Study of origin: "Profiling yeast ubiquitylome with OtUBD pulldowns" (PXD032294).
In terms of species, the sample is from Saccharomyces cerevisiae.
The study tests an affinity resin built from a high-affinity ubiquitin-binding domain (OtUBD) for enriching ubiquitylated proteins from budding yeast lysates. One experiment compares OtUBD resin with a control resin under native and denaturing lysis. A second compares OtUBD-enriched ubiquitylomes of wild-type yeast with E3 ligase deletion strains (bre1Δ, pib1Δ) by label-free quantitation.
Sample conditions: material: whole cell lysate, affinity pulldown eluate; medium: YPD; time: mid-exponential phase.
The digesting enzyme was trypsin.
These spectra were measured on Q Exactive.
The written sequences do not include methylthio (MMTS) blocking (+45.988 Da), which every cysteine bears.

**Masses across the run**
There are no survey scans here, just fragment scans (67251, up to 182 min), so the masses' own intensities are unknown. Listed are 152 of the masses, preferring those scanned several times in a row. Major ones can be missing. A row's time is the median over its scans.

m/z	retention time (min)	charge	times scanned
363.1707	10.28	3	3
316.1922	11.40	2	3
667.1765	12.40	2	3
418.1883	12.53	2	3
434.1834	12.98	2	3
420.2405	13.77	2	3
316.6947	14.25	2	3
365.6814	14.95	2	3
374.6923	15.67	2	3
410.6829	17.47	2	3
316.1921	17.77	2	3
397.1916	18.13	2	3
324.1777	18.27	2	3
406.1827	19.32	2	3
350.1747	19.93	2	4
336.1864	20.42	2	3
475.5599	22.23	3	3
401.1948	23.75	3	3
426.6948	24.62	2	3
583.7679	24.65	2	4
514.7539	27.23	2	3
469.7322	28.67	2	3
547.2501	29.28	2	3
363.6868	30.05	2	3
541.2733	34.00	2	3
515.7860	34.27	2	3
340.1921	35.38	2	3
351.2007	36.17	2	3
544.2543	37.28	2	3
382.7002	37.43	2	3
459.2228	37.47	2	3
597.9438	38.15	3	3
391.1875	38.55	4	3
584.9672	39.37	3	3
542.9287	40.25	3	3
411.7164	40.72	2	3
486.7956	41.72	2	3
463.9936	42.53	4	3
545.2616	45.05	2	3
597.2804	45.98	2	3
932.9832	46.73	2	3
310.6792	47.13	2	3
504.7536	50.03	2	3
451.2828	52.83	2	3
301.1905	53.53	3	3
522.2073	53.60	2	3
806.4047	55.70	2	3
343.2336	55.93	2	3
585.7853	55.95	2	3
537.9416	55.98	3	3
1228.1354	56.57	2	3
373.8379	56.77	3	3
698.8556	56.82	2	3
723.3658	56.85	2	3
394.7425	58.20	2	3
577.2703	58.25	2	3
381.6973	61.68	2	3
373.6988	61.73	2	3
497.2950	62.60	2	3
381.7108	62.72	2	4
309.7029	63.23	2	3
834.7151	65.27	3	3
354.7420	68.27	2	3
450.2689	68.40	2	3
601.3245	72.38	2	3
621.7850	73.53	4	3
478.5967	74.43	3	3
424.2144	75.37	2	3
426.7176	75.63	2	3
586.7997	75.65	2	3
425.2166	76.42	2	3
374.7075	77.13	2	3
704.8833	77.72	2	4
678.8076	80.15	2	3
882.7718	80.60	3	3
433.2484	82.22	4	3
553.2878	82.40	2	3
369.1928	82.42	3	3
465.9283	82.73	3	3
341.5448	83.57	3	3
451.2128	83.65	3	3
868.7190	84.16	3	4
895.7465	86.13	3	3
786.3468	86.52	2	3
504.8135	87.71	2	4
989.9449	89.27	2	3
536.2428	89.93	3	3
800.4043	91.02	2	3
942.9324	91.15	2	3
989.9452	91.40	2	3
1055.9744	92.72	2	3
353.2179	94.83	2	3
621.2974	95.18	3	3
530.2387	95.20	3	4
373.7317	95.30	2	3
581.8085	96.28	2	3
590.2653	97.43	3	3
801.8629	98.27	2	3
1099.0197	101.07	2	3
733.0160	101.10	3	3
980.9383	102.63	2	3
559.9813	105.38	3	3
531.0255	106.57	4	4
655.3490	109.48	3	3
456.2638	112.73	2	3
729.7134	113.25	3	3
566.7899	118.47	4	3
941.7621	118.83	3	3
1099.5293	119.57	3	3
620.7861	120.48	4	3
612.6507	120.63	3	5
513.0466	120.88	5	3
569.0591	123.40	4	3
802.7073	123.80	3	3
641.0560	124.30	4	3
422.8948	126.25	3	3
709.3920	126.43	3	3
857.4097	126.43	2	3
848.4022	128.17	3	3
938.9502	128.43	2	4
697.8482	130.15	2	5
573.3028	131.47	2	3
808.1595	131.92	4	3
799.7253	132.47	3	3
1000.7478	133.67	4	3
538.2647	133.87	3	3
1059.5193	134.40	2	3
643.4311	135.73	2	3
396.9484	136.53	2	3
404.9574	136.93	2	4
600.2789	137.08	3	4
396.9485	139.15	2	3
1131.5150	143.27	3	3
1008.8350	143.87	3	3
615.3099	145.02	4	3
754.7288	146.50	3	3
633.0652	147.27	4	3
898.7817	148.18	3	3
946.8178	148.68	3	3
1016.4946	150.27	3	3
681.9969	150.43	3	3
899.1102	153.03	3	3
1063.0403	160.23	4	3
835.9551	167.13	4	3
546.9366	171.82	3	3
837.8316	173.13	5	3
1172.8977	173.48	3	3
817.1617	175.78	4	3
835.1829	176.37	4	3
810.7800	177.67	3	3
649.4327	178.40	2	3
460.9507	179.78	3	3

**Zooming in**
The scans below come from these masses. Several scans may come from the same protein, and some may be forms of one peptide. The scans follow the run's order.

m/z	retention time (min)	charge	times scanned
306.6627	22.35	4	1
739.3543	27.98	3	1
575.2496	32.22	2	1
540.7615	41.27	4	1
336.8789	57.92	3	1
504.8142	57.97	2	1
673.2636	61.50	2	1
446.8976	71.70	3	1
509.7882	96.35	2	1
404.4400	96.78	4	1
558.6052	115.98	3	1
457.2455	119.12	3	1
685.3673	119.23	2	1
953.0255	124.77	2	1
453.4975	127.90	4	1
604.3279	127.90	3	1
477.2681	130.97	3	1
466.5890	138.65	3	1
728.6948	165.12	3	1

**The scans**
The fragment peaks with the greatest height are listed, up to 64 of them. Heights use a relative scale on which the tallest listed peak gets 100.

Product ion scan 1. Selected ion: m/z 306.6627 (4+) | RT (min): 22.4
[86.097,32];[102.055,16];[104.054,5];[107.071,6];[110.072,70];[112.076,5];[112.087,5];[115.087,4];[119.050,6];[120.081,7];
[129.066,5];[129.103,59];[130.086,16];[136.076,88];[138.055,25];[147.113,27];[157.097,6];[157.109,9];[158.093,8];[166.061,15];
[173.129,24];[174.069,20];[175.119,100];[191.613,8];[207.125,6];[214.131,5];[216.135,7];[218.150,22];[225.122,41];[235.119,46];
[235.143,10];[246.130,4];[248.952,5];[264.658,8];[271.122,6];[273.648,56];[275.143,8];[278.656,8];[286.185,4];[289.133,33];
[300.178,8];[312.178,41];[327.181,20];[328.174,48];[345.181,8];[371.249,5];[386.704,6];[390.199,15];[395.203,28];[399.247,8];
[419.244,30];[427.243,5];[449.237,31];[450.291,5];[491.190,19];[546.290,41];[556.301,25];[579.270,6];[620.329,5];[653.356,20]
Proposed peptide: SKEAYVPHHR
Confidence: 0.99
Source protein: Serine/threonine-protein kinase HAL5 (HAL5, P38970)
Assigned peaks: [(175.119, "y1"), (136.076, "Y immonium"), (110.072, "H immonium"), (273.648, "y4 2+"), (235.119, "int(PH)"), (225.122, "y3 2+"), (312.178, "y2"), (546.290, "y4"), (449.237, "y3"), (102.055, "E immonium"), (157.109, "y1-H2O"), (345.181, "b3"), (158.093, "y1-NH3"), (216.135, "b2"), (207.125, "int(PH-CO)"), (112.087, "R-NH3 immonium")]

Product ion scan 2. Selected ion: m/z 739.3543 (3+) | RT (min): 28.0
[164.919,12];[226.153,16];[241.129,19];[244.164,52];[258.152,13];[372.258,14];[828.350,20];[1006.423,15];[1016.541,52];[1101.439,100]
Proposed peptide: TRPDNEDTGDVGESENKKPK
Confidence: 0.90
Source protein: Nucleolar protein 4 (NOP4, P37838)
Assigned peaks: [(1101.439, "b10"), (1016.541, "y9"), (244.164, "y2"), (828.350, "b7"), (241.129, "b2-NH3"), (226.153, "y2-H2O"), (372.258, "y3"), (258.152, "b2")]

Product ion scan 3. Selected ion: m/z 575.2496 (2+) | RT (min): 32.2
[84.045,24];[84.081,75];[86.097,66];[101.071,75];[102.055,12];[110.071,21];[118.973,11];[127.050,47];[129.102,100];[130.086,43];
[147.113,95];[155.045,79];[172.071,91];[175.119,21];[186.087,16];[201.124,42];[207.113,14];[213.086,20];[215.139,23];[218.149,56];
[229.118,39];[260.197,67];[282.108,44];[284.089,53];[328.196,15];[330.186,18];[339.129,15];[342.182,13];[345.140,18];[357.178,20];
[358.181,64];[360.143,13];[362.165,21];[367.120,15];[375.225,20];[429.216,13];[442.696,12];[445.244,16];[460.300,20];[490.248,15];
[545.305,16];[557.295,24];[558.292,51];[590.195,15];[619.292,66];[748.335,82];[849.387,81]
Proposed peptide: GNETEEDDIK
Confidence: 0.99
Source protein: Histone-lysine N-methyltransferase, H3 lysine-36 specific (SET2, P46995)
Assigned peaks: [(129.102, "y1-H2O"), (147.113, "y1"), (172.071, "b2"), (748.335, "y6"), (849.387, "y7"), (155.045, "b2-NH3"), (84.081, "K-NH3 immonium"), (260.197, "y2"), (86.097, "L/I immonium"), (619.292, "y5"), (284.089, "b3-NH3"), (130.086, "y1-NH3"), (201.124, "int(DI-CO)"), (229.118, "int(DI)"), (84.045, "E-H2O immonium"), (375.225, "y3"), (345.140, "int(NET)"), (490.248, "y4"), (102.055, "E immonium")]

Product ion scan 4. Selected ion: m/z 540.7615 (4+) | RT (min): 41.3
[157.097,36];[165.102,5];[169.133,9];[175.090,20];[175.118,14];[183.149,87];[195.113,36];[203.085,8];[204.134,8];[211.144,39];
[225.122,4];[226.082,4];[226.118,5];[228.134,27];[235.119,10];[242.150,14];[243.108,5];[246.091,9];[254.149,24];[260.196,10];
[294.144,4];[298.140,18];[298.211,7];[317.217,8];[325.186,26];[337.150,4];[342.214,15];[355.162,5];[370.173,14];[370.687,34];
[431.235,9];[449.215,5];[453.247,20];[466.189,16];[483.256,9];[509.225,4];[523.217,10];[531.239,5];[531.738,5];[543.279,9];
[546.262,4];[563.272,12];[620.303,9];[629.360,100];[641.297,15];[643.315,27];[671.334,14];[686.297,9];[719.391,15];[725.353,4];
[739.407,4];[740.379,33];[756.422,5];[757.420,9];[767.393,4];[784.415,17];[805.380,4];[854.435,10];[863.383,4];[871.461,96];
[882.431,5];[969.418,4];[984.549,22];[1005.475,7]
Proposed peptide: unknown

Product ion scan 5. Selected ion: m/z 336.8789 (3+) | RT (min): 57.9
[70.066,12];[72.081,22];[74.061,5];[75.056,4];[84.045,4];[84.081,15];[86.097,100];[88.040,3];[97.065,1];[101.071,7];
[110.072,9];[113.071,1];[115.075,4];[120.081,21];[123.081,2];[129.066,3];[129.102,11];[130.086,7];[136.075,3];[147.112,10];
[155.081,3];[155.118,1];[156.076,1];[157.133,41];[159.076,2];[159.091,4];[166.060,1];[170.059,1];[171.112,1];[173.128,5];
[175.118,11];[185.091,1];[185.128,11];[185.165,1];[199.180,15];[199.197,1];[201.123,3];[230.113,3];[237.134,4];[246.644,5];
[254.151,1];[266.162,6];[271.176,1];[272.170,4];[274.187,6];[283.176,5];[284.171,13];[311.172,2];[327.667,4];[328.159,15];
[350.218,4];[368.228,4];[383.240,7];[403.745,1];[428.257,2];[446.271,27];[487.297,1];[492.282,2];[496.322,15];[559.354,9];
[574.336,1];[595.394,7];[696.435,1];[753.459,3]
Proposed peptide: ALAGTVLVHK
Confidence: 0.99
Source protein: Dihydroxyacetone kinase 1 (DAK1, P54838)
Assigned peaks: [(86.097, "L/I immonium"), (157.133, "a2"), (72.081, "V immonium"), (84.081, "K-NH3 immonium"), (496.322, "y4"), (284.171, "y2"), (129.102, "y1-H2O"), (185.128, "b2"), (147.112, "y1"), (110.072, "H immonium"), (101.071, "int(AG-CO)"), (595.394, "y5"), (383.240, "y3"), (130.086, "y1-NH3"), (266.162, "y2-H2O"), (74.061, "y1 2+"), (173.128, "int(TV-CO)"), (350.218, "int(LVH)"), (237.134, "int(VH)"), (368.228, "y7-H2O 2+"), (129.066, "int(AG)"), (201.123, "int(TV)"), (753.459, "y7"), (230.113, "int(AGT)"), (159.076, "int(GT)"), (696.435, "y6"), (403.745, "y8-H2O 2+")]

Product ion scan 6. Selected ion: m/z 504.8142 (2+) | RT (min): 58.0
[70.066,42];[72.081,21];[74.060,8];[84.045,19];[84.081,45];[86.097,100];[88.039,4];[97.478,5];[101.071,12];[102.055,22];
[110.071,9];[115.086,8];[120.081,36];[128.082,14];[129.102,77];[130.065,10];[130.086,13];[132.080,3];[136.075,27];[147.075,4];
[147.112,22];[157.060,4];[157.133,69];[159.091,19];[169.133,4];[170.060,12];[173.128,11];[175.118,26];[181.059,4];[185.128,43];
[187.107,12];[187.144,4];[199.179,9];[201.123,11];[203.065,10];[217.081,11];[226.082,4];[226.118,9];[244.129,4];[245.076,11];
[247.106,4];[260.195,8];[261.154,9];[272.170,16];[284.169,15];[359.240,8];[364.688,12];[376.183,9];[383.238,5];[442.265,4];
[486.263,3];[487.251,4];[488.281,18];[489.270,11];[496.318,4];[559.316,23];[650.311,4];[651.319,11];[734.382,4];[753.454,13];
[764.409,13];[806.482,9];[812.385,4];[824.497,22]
Same neutral mass as scan 5, at another charge and at about the same time. Shared peaks include scan 5's b2, y1, y2, y3, y4 and y7.
Proposed peptide: ALAGTVLVHK
Confidence: 0.99
Source protein: Dihydroxyacetone kinase 1 (DAK1, P54838)
Assigned peaks: [(86.097, "L/I immonium"), (129.102, "y1-H2O"), (157.133, "a2"), (84.081, "K-NH3 immonium"), (185.128, "b2"), (147.112, "y1"), (824.497, "y8"), (72.081, "V immonium"), (284.169, "y2"), (753.454, "y7"), (130.086, "y1-NH3"), (110.071, "H immonium"), (806.482, "y8-H2O"), (74.060, "T immonium"), (383.238, "y3"), (496.318, "y4")]

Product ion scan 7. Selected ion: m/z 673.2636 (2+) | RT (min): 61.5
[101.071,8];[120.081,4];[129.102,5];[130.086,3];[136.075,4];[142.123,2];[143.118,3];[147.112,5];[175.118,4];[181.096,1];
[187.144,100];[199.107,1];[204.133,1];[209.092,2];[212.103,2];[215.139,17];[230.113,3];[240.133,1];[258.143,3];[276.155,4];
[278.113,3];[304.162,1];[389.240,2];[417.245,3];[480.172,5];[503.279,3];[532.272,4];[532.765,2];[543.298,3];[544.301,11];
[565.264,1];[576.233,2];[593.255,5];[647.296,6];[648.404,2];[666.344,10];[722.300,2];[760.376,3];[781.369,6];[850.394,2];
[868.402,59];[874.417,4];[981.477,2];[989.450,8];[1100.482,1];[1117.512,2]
Proposed peptide: none found

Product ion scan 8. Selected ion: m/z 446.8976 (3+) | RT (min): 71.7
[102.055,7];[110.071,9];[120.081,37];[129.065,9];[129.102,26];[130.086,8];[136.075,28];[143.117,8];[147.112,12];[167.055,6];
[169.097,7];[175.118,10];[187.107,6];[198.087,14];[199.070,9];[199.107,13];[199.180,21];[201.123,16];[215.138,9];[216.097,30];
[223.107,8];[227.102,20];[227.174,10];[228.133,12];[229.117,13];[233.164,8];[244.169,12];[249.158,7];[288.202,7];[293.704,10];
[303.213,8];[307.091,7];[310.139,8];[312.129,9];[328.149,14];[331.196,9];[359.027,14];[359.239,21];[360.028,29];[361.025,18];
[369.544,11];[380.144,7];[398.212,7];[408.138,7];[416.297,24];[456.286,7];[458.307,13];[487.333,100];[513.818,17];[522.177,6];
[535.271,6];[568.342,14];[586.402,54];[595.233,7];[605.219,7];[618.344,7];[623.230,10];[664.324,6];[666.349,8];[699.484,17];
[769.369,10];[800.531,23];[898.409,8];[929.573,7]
Proposed peptide: VDLLEYAHHNK
Confidence: 0.90
Source protein: tRNA threonylcarbamoyladenosine dehydratase 1 (TCD1, P38756)
Assigned peaks: [(136.075, "Y immonium"), (129.102, "y1-H2O"), (147.112, "y1"), (769.369, "y6"), (110.071, "H immonium"), (898.409, "y7"), (130.086, "y1-NH3"), (398.212, "y3"), (102.055, "E immonium"), (187.107, "a2"), (535.271, "y4")]

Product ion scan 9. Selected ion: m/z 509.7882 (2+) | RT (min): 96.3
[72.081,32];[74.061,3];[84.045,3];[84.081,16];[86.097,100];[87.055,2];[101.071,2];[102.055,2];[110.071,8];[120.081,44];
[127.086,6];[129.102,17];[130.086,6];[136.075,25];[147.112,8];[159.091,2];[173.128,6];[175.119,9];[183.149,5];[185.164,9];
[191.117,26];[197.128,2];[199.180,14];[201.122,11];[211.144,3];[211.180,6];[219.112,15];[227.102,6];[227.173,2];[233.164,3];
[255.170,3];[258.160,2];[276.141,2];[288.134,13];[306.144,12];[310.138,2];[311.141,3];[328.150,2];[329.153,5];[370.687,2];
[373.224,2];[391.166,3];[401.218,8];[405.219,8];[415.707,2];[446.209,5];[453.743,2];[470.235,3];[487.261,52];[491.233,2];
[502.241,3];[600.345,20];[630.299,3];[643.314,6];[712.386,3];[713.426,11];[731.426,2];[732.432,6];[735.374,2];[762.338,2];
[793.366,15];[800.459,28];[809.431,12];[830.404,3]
Proposed peptide: AFSIIPSQR
Confidence: 0.99
Source protein: Serine/threonine-protein kinase HAL5 (HAL5, P38970)
Assigned peaks: [(86.097, "L/I immonium"), (487.261, "y4"), (120.081, "F immonium"), (800.459, "y7"), (191.117, "a2"), (600.345, "y5"), (219.112, "b2"), (199.180, "int(II-CO)"), (288.134, "b3-H2O"), (306.144, "b3"), (713.426, "y6"), (201.122, "int(SI)"), (175.119, "y1"), (401.218, "b4-H2O"), (173.128, "int(SI-CO)"), (183.149, "int(IP-CO)"), (84.045, "Q-NH3 immonium"), (211.144, "int(IP)"), (470.235, "y4-NH3"), (227.173, "int(II)"), (101.071, "Q immonium")]

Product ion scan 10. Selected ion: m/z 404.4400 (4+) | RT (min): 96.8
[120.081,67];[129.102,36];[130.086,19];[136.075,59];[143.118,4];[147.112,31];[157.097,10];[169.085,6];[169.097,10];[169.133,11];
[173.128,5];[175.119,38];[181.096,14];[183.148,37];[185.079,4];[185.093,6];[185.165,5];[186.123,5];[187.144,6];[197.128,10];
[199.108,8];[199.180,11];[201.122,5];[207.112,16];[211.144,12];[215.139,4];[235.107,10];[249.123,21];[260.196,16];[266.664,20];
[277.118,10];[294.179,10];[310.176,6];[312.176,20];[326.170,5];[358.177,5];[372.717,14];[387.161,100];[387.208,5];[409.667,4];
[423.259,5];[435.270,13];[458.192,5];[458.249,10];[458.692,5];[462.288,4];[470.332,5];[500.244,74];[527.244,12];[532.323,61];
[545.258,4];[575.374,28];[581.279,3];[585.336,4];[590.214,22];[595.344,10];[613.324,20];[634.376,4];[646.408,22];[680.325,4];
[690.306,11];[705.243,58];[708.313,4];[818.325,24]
Proposed peptide: RDDILSPIDCEHR
Confidence: 0.99
Source protein: tRNA threonylcarbamoyladenosine dehydratase 1 (TCD1, P38756)
Assigned peaks: [(387.161, "b3"), (500.244, "b4"), (705.243, "y5"), (175.119, "y1"), (818.325, "y6"), (590.214, "y4"), (312.176, "y2"), (613.324, "b5"), (458.692, "y7 2+ iso1"), (326.170, "int(PID)"), (458.192, "y7 2+"), (185.079, "b3-H2O 2+"), (585.336, "a5"), (409.667, "y6 2+")]

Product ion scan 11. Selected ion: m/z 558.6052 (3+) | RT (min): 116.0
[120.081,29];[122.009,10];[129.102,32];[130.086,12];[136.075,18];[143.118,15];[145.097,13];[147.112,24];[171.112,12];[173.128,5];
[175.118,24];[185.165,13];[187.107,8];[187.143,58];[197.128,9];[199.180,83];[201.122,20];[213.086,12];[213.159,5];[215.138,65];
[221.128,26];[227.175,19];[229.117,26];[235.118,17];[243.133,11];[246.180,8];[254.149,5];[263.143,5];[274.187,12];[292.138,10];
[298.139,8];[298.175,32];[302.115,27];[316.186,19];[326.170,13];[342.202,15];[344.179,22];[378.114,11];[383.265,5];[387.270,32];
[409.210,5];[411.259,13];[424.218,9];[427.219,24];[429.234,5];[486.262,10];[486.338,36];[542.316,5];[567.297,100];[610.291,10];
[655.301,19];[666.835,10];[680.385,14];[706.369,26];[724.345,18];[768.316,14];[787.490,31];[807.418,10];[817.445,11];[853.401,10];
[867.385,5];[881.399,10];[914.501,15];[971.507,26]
Proposed peptide: TFKDYPDTCAVIVR
Confidence: 0.99
Source protein: Methylthioribulose-1-phosphate dehydratase (MDE1, P47095)
Assigned peaks: [(486.338, "y4"), (387.270, "y3"), (120.081, "F immonium"), (221.128, "a2"), (706.369, "y6"), (175.118, "y1"), (655.301, "b5"), (136.075, "Y immonium"), (274.187, "y2"), (807.418, "y7"), (867.385, "b7")]

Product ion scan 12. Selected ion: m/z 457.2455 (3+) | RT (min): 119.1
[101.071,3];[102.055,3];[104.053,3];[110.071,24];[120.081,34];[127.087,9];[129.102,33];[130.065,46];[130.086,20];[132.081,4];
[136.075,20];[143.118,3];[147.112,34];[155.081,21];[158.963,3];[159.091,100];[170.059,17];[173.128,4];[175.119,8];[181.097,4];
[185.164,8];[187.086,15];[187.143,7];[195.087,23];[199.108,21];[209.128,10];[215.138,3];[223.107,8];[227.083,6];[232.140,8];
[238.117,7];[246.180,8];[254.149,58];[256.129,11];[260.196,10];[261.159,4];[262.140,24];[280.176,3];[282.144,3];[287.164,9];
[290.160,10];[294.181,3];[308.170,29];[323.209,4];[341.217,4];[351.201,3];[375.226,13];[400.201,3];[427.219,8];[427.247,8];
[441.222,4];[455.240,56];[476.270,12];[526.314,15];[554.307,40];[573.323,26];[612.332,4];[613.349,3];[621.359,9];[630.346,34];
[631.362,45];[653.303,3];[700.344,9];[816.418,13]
Proposed peptide: HGIFVWGPTIDK
Confidence: 0.99
Source protein: Methylthioribulose-1-phosphate dehydratase (MDE1, P47095)
Assigned peaks: [(159.091, "W immonium"), (455.240, "b4"), (554.307, "b5"), (147.112, "y1"), (120.081, "F immonium"), (630.346, "y6"), (129.102, "y1-H2O"), (308.170, "b3"), (573.323, "y5"), (110.071, "H immonium"), (262.140, "y2"), (195.087, "b2"), (199.108, "int(PT)"), (155.081, "int(GP)"), (130.086, "y1-NH3"), (526.314, "a5"), (375.226, "y3"), (816.418, "y7"), (476.270, "y4"), (256.129, "int(GPT)"), (290.160, "b3-H2O"), (287.164, "y5 2+"), (127.087, "int(GP-CO)"), (427.247, "a4"), (427.219, "int(PTID)"), (187.143, "int(TI-CO)"), (238.117, "int(GPT-H2O)"), (181.097, "int(PT-H2O)"), (612.332, "y6-H2O"), (261.159, "int(IF)"), (280.176, "a3"), (400.201, "y7-NH3 2+"), (215.138, "int(TI)")]

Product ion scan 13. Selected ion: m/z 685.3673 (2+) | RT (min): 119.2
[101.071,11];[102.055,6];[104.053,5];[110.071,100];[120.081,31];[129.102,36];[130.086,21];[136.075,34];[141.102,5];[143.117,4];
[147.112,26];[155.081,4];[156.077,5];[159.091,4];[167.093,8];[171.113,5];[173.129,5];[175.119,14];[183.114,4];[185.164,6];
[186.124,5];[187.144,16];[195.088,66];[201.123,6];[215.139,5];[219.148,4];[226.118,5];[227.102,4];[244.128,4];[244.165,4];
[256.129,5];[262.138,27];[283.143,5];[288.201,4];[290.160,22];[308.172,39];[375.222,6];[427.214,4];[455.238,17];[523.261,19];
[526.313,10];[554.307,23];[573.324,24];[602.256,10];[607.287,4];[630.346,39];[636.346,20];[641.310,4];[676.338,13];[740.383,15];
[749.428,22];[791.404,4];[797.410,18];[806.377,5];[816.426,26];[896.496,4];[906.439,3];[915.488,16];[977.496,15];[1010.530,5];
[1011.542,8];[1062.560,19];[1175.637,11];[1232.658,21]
The same neutral mass as scan 12, at another charge and at about the same time. Recurring here: that scan's b4, b5, y1, y2, y3, y5, y6 and y7.
Proposed peptide: HGIFVWGPTIDK
Confidence: 0.99
Source protein: Methylthioribulose-1-phosphate dehydratase (MDE1, P47095)
Assigned peaks: [(110.071, "H immonium"), (195.088, "b2"), (308.172, "b3"), (630.346, "y6"), (129.102, "y1-H2O"), (120.081, "F immonium"), (262.138, "y2"), (816.426, "y7"), (147.112, "y1"), (573.324, "y5"), (554.307, "b5"), (290.160, "b3-H2O"), (1232.658, "y11"), (130.086, "y1-NH3"), (1062.560, "y9"), (797.410, "b7"), (455.238, "b4"), (187.144, "int(TI-CO)"), (915.488, "y8"), (740.383, "b6"), (977.496, "b9-H2O"), (1175.637, "y10"), (526.313, "a5"), (167.093, "a2"), (375.222, "y3"), (215.139, "int(TI)"), (171.113, "int(GI)"), (256.129, "int(GPT)"), (159.091, "W immonium"), (155.081, "int(GP)"), (244.128, "y2-H2O"), (143.117, "int(GI-CO)")]

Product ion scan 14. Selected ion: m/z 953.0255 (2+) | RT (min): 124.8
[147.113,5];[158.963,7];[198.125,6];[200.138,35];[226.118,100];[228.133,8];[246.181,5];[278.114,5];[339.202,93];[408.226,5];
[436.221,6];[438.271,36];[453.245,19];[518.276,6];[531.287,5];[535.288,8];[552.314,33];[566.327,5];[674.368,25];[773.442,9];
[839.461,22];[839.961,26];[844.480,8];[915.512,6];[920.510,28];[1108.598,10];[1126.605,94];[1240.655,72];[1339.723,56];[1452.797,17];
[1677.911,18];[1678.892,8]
Proposed peptide: NIPQIVNPNAAVGVEELK
Confidence: 0.99
Source protein: Serine/threonine-protein kinase HAL5 (HAL5, P38970)
Assigned peaks: [(226.118, "int(PQ)"), (1126.605, "y11"), (339.202, "int(IPQ)"), (1240.655, "y12"), (1339.723, "y13"), (438.271, "int(PQIV)"), (200.138, "a2"), (552.314, "int(PQIVN)"), (839.961, "y16 2+ iso1"), (674.368, "y6"), (839.461, "y16 2+"), (453.245, "b4"), (1677.911, "y16"), (1452.797, "y14"), (1108.598, "y11-H2O"), (773.442, "y7"), (228.133, "b2"), (844.480, "y8"), (915.512, "y9"), (518.276, "y4"), (436.221, "b4-NH3"), (147.113, "y1"), (566.327, "b5")]

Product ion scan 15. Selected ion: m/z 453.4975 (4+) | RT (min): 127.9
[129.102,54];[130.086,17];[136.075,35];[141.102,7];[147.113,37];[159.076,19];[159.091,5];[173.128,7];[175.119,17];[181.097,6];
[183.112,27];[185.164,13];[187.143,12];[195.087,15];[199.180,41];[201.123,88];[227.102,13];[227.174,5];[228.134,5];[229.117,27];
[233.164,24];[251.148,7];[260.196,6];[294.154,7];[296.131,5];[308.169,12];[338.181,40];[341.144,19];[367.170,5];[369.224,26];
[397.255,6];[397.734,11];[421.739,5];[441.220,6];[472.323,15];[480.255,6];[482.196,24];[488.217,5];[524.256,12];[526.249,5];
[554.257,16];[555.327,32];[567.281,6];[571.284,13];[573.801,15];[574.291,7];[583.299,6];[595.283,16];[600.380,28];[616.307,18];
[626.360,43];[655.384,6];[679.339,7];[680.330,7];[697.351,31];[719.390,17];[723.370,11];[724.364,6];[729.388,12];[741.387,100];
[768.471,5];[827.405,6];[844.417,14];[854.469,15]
Proposed peptide: DLKPENFLIDATGHIK
Confidence: 0.99
Source protein: Serine/threonine-protein kinase DBF20 (DBF20, P32328)
Assigned peaks: [(741.387, "y7"), (201.123, "a2"), (129.102, "y1-H2O"), (626.360, "y6"), (199.180, "int(LI-CO)"), (147.113, "y1"), (555.327, "y5"), (697.351, "b6"), (229.117, "b2"), (341.144, "int(PEN)"), (159.076, "int(TG)"), (130.086, "y1-NH3"), (854.469, "y8"), (195.087, "int(GH)"), (844.417, "b7"), (227.102, "int(PE)"), (308.169, "int(GHI)"), (723.370, "y7-H2O"), (680.330, "b6-NH3"), (251.148, "int(HI)"), (679.339, "b6-H2O"), (260.196, "y2"), (397.255, "y3"), (724.364, "y7-NH3"), (227.174, "int(LI)"), (367.170, "int(ATGH)")]

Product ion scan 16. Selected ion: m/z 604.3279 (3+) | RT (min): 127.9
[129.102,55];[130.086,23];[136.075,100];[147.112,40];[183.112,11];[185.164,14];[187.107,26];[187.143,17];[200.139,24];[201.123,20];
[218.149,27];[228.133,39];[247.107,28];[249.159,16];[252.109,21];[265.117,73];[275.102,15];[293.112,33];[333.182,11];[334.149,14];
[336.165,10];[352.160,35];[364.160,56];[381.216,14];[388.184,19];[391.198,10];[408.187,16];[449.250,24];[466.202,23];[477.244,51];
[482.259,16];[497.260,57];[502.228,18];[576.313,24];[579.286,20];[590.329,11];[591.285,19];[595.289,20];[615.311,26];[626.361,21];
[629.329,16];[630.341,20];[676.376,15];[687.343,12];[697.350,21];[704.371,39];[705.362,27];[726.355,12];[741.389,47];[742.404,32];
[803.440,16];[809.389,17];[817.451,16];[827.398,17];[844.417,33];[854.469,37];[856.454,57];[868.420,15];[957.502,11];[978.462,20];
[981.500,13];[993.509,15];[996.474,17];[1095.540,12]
Same neutral mass as scan 15, in a different charge state and at about the same time. Shared peaks include scan 15's b6, b7, y1, y6, y7 and y8.
Proposed peptide: DLKPENFLIDATGHIK
Confidence: 0.90
Source protein: Serine/threonine-protein kinase DBF20 (DBF20, P32328)
Assigned peaks: [(129.102, "y1-H2O"), (741.389, "y7"), (147.112, "y1"), (854.469, "y8"), (844.417, "b7"), (130.086, "y1-NH3"), (626.361, "y6"), (697.350, "b6"), (201.123, "a2"), (827.398, "b7-NH3"), (957.502, "b8")]

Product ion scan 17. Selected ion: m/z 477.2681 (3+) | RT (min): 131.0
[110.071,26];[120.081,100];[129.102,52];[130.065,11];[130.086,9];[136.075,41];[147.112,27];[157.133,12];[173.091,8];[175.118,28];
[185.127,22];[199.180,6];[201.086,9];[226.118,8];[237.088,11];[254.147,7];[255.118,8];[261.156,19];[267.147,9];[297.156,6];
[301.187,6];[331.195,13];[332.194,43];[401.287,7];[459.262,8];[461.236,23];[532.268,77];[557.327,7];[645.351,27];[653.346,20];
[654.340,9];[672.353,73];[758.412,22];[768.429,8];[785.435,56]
Proposed peptide: KSVLEDIIAEANK
Confidence: 0.99
Source protein: Histone-lysine N-methyltransferase, H3 lysine-36 specific (SET2, P46995)
Assigned peaks: [(532.268, "y5"), (672.353, "b6"), (785.435, "b7"), (129.102, "y1-H2O"), (332.194, "y3"), (147.112, "y1"), (645.351, "y6"), (461.236, "y4"), (185.127, "int(IA)"), (261.156, "y2"), (157.133, "int(IA-CO)"), (201.086, "int(AE)"), (130.086, "y1-NH3"), (654.340, "b6-H2O"), (173.091, "int(AE-CO)"), (557.327, "b5")]

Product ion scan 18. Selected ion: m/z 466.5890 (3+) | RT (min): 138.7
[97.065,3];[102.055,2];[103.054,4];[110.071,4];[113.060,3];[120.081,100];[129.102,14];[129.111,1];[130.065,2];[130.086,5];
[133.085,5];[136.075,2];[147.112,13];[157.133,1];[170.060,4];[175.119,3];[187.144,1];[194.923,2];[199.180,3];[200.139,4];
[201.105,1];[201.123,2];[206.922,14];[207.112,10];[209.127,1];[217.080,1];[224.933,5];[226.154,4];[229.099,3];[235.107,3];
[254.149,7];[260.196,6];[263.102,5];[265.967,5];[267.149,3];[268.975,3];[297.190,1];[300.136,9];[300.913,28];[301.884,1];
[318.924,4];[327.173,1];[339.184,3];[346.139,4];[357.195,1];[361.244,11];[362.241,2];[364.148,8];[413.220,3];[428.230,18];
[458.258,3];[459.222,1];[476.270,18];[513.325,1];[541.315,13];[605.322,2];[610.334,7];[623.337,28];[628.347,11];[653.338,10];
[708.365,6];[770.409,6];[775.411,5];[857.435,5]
Proposed peptide: KPMALSFFDTLK
Confidence: 0.99
Source protein: Methylthioribulose-1-phosphate dehydratase (MDE1, P47095)
Assigned peaks: [(120.081, "F immonium"), (623.337, "y5"), (428.230, "b4"), (476.270, "y4"), (129.102, "y1-H2O"), (147.112, "y1"), (541.315, "b5"), (361.244, "y3"), (628.347, "b6"), (207.112, "int(SF-CO)"), (300.136, "int(PMA)"), (364.148, "int(FDT)"), (610.334, "b6-H2O"), (770.409, "y6"), (260.196, "y2"), (130.086, "y1-NH3"), (775.411, "b7"), (857.435, "y7"), (263.102, "int(FD)"), (226.154, "b2"), (346.139, "int(FDT-H2O)"), (458.258, "y4-H2O"), (229.099, "int(PM)"), (413.220, "int(PMAL)"), (235.107, "int(SF)"), (339.184, "b3-H2O"), (201.123, "int(LS)"), (605.322, "y5-H2O"), (357.195, "b3"), (201.105, "int(PM-CO)"), (217.080, "int(DT)"), (209.127, "b2-NH3")]

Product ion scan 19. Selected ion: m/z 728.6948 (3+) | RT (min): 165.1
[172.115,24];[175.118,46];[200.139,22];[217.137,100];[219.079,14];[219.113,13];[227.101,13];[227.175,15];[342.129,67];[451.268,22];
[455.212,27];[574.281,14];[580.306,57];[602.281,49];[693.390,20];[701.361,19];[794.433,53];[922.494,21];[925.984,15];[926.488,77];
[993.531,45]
Proposed peptide: MIPEDLFVMDAQTLEYLR
Confidence: 0.90
Source protein: Methylthioribulose-1-phosphate dehydratase (MDE1, P47095)
Assigned peaks: [(217.137, "a2"), (342.129, "int(PED)"), (580.306, "y4"), (794.433, "y6"), (602.281, "int(PEDLF)"), (175.118, "y1"), (993.531, "y8"), (455.212, "int(IPED)"), (451.268, "y3"), (922.494, "y7"), (693.390, "y5"), (227.101, "int(PE)")]

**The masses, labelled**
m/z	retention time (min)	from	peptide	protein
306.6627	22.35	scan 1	SKEAYVPHHR	HAL5
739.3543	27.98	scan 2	TRPDNEDTGDVGESENKKPK	NOP4
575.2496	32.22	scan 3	GNETEEDDIK	SET2
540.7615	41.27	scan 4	unknown	-
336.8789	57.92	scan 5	ALAGTVLVHK	DAK1
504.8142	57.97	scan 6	ALAGTVLVHK	DAK1
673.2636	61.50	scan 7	unknown	-
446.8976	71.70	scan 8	VDLLEYAHHNK	TCD1
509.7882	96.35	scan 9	AFSIIPSQR	HAL5
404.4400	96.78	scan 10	RDDILSPIDCEHR	TCD1
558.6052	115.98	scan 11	TFKDYPDTCAVIVR	MDE1
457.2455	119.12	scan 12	HGIFVWGPTIDK	MDE1
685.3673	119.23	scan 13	HGIFVWGPTIDK	MDE1
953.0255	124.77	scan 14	NIPQIVNPNAAVGVEELK	HAL5
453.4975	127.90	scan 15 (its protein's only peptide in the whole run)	DLKPENFLIDATGHIK	DBF20 (rests on one peptide)
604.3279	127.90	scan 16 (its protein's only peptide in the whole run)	DLKPENFLIDATGHIK	DBF20 (rests on one peptide)
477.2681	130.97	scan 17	KSVLEDIIAEANK	SET2
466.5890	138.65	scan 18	KPMALSFFDTLK	MDE1
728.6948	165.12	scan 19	MIPEDLFVMDAQTLEYLR	MDE1

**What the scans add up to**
- Scans 1, 9 and 14: 3 peptides of Serine/threonine-protein kinase HAL5 (HAL5, P38970). These scans cover residues 146-155, 389-397 and 427-444 of its 855 residues.
- Scans 3 and 17: 2 peptides of Histone-lysine N-methyltransferase, H3 lysine-36 specific (SET2, P46995). These scans cover residues 389-398 and 584-596 of its 733 residues.
- Scans 8 and 10: 2 peptides of tRNA threonylcarbamoyladenosine dehydratase 1 (TCD1, P38756). These scans cover residues 183-193 and 254-266 of its 429 residues.
- Scans 11, 12, 13, 18 and 19: 4 peptides of Methylthioribulose-1-phosphate dehydratase (MDE1, P47095). These scans cover residues 62-79, 146-157, 177-190 and 192-203 of its 244 residues.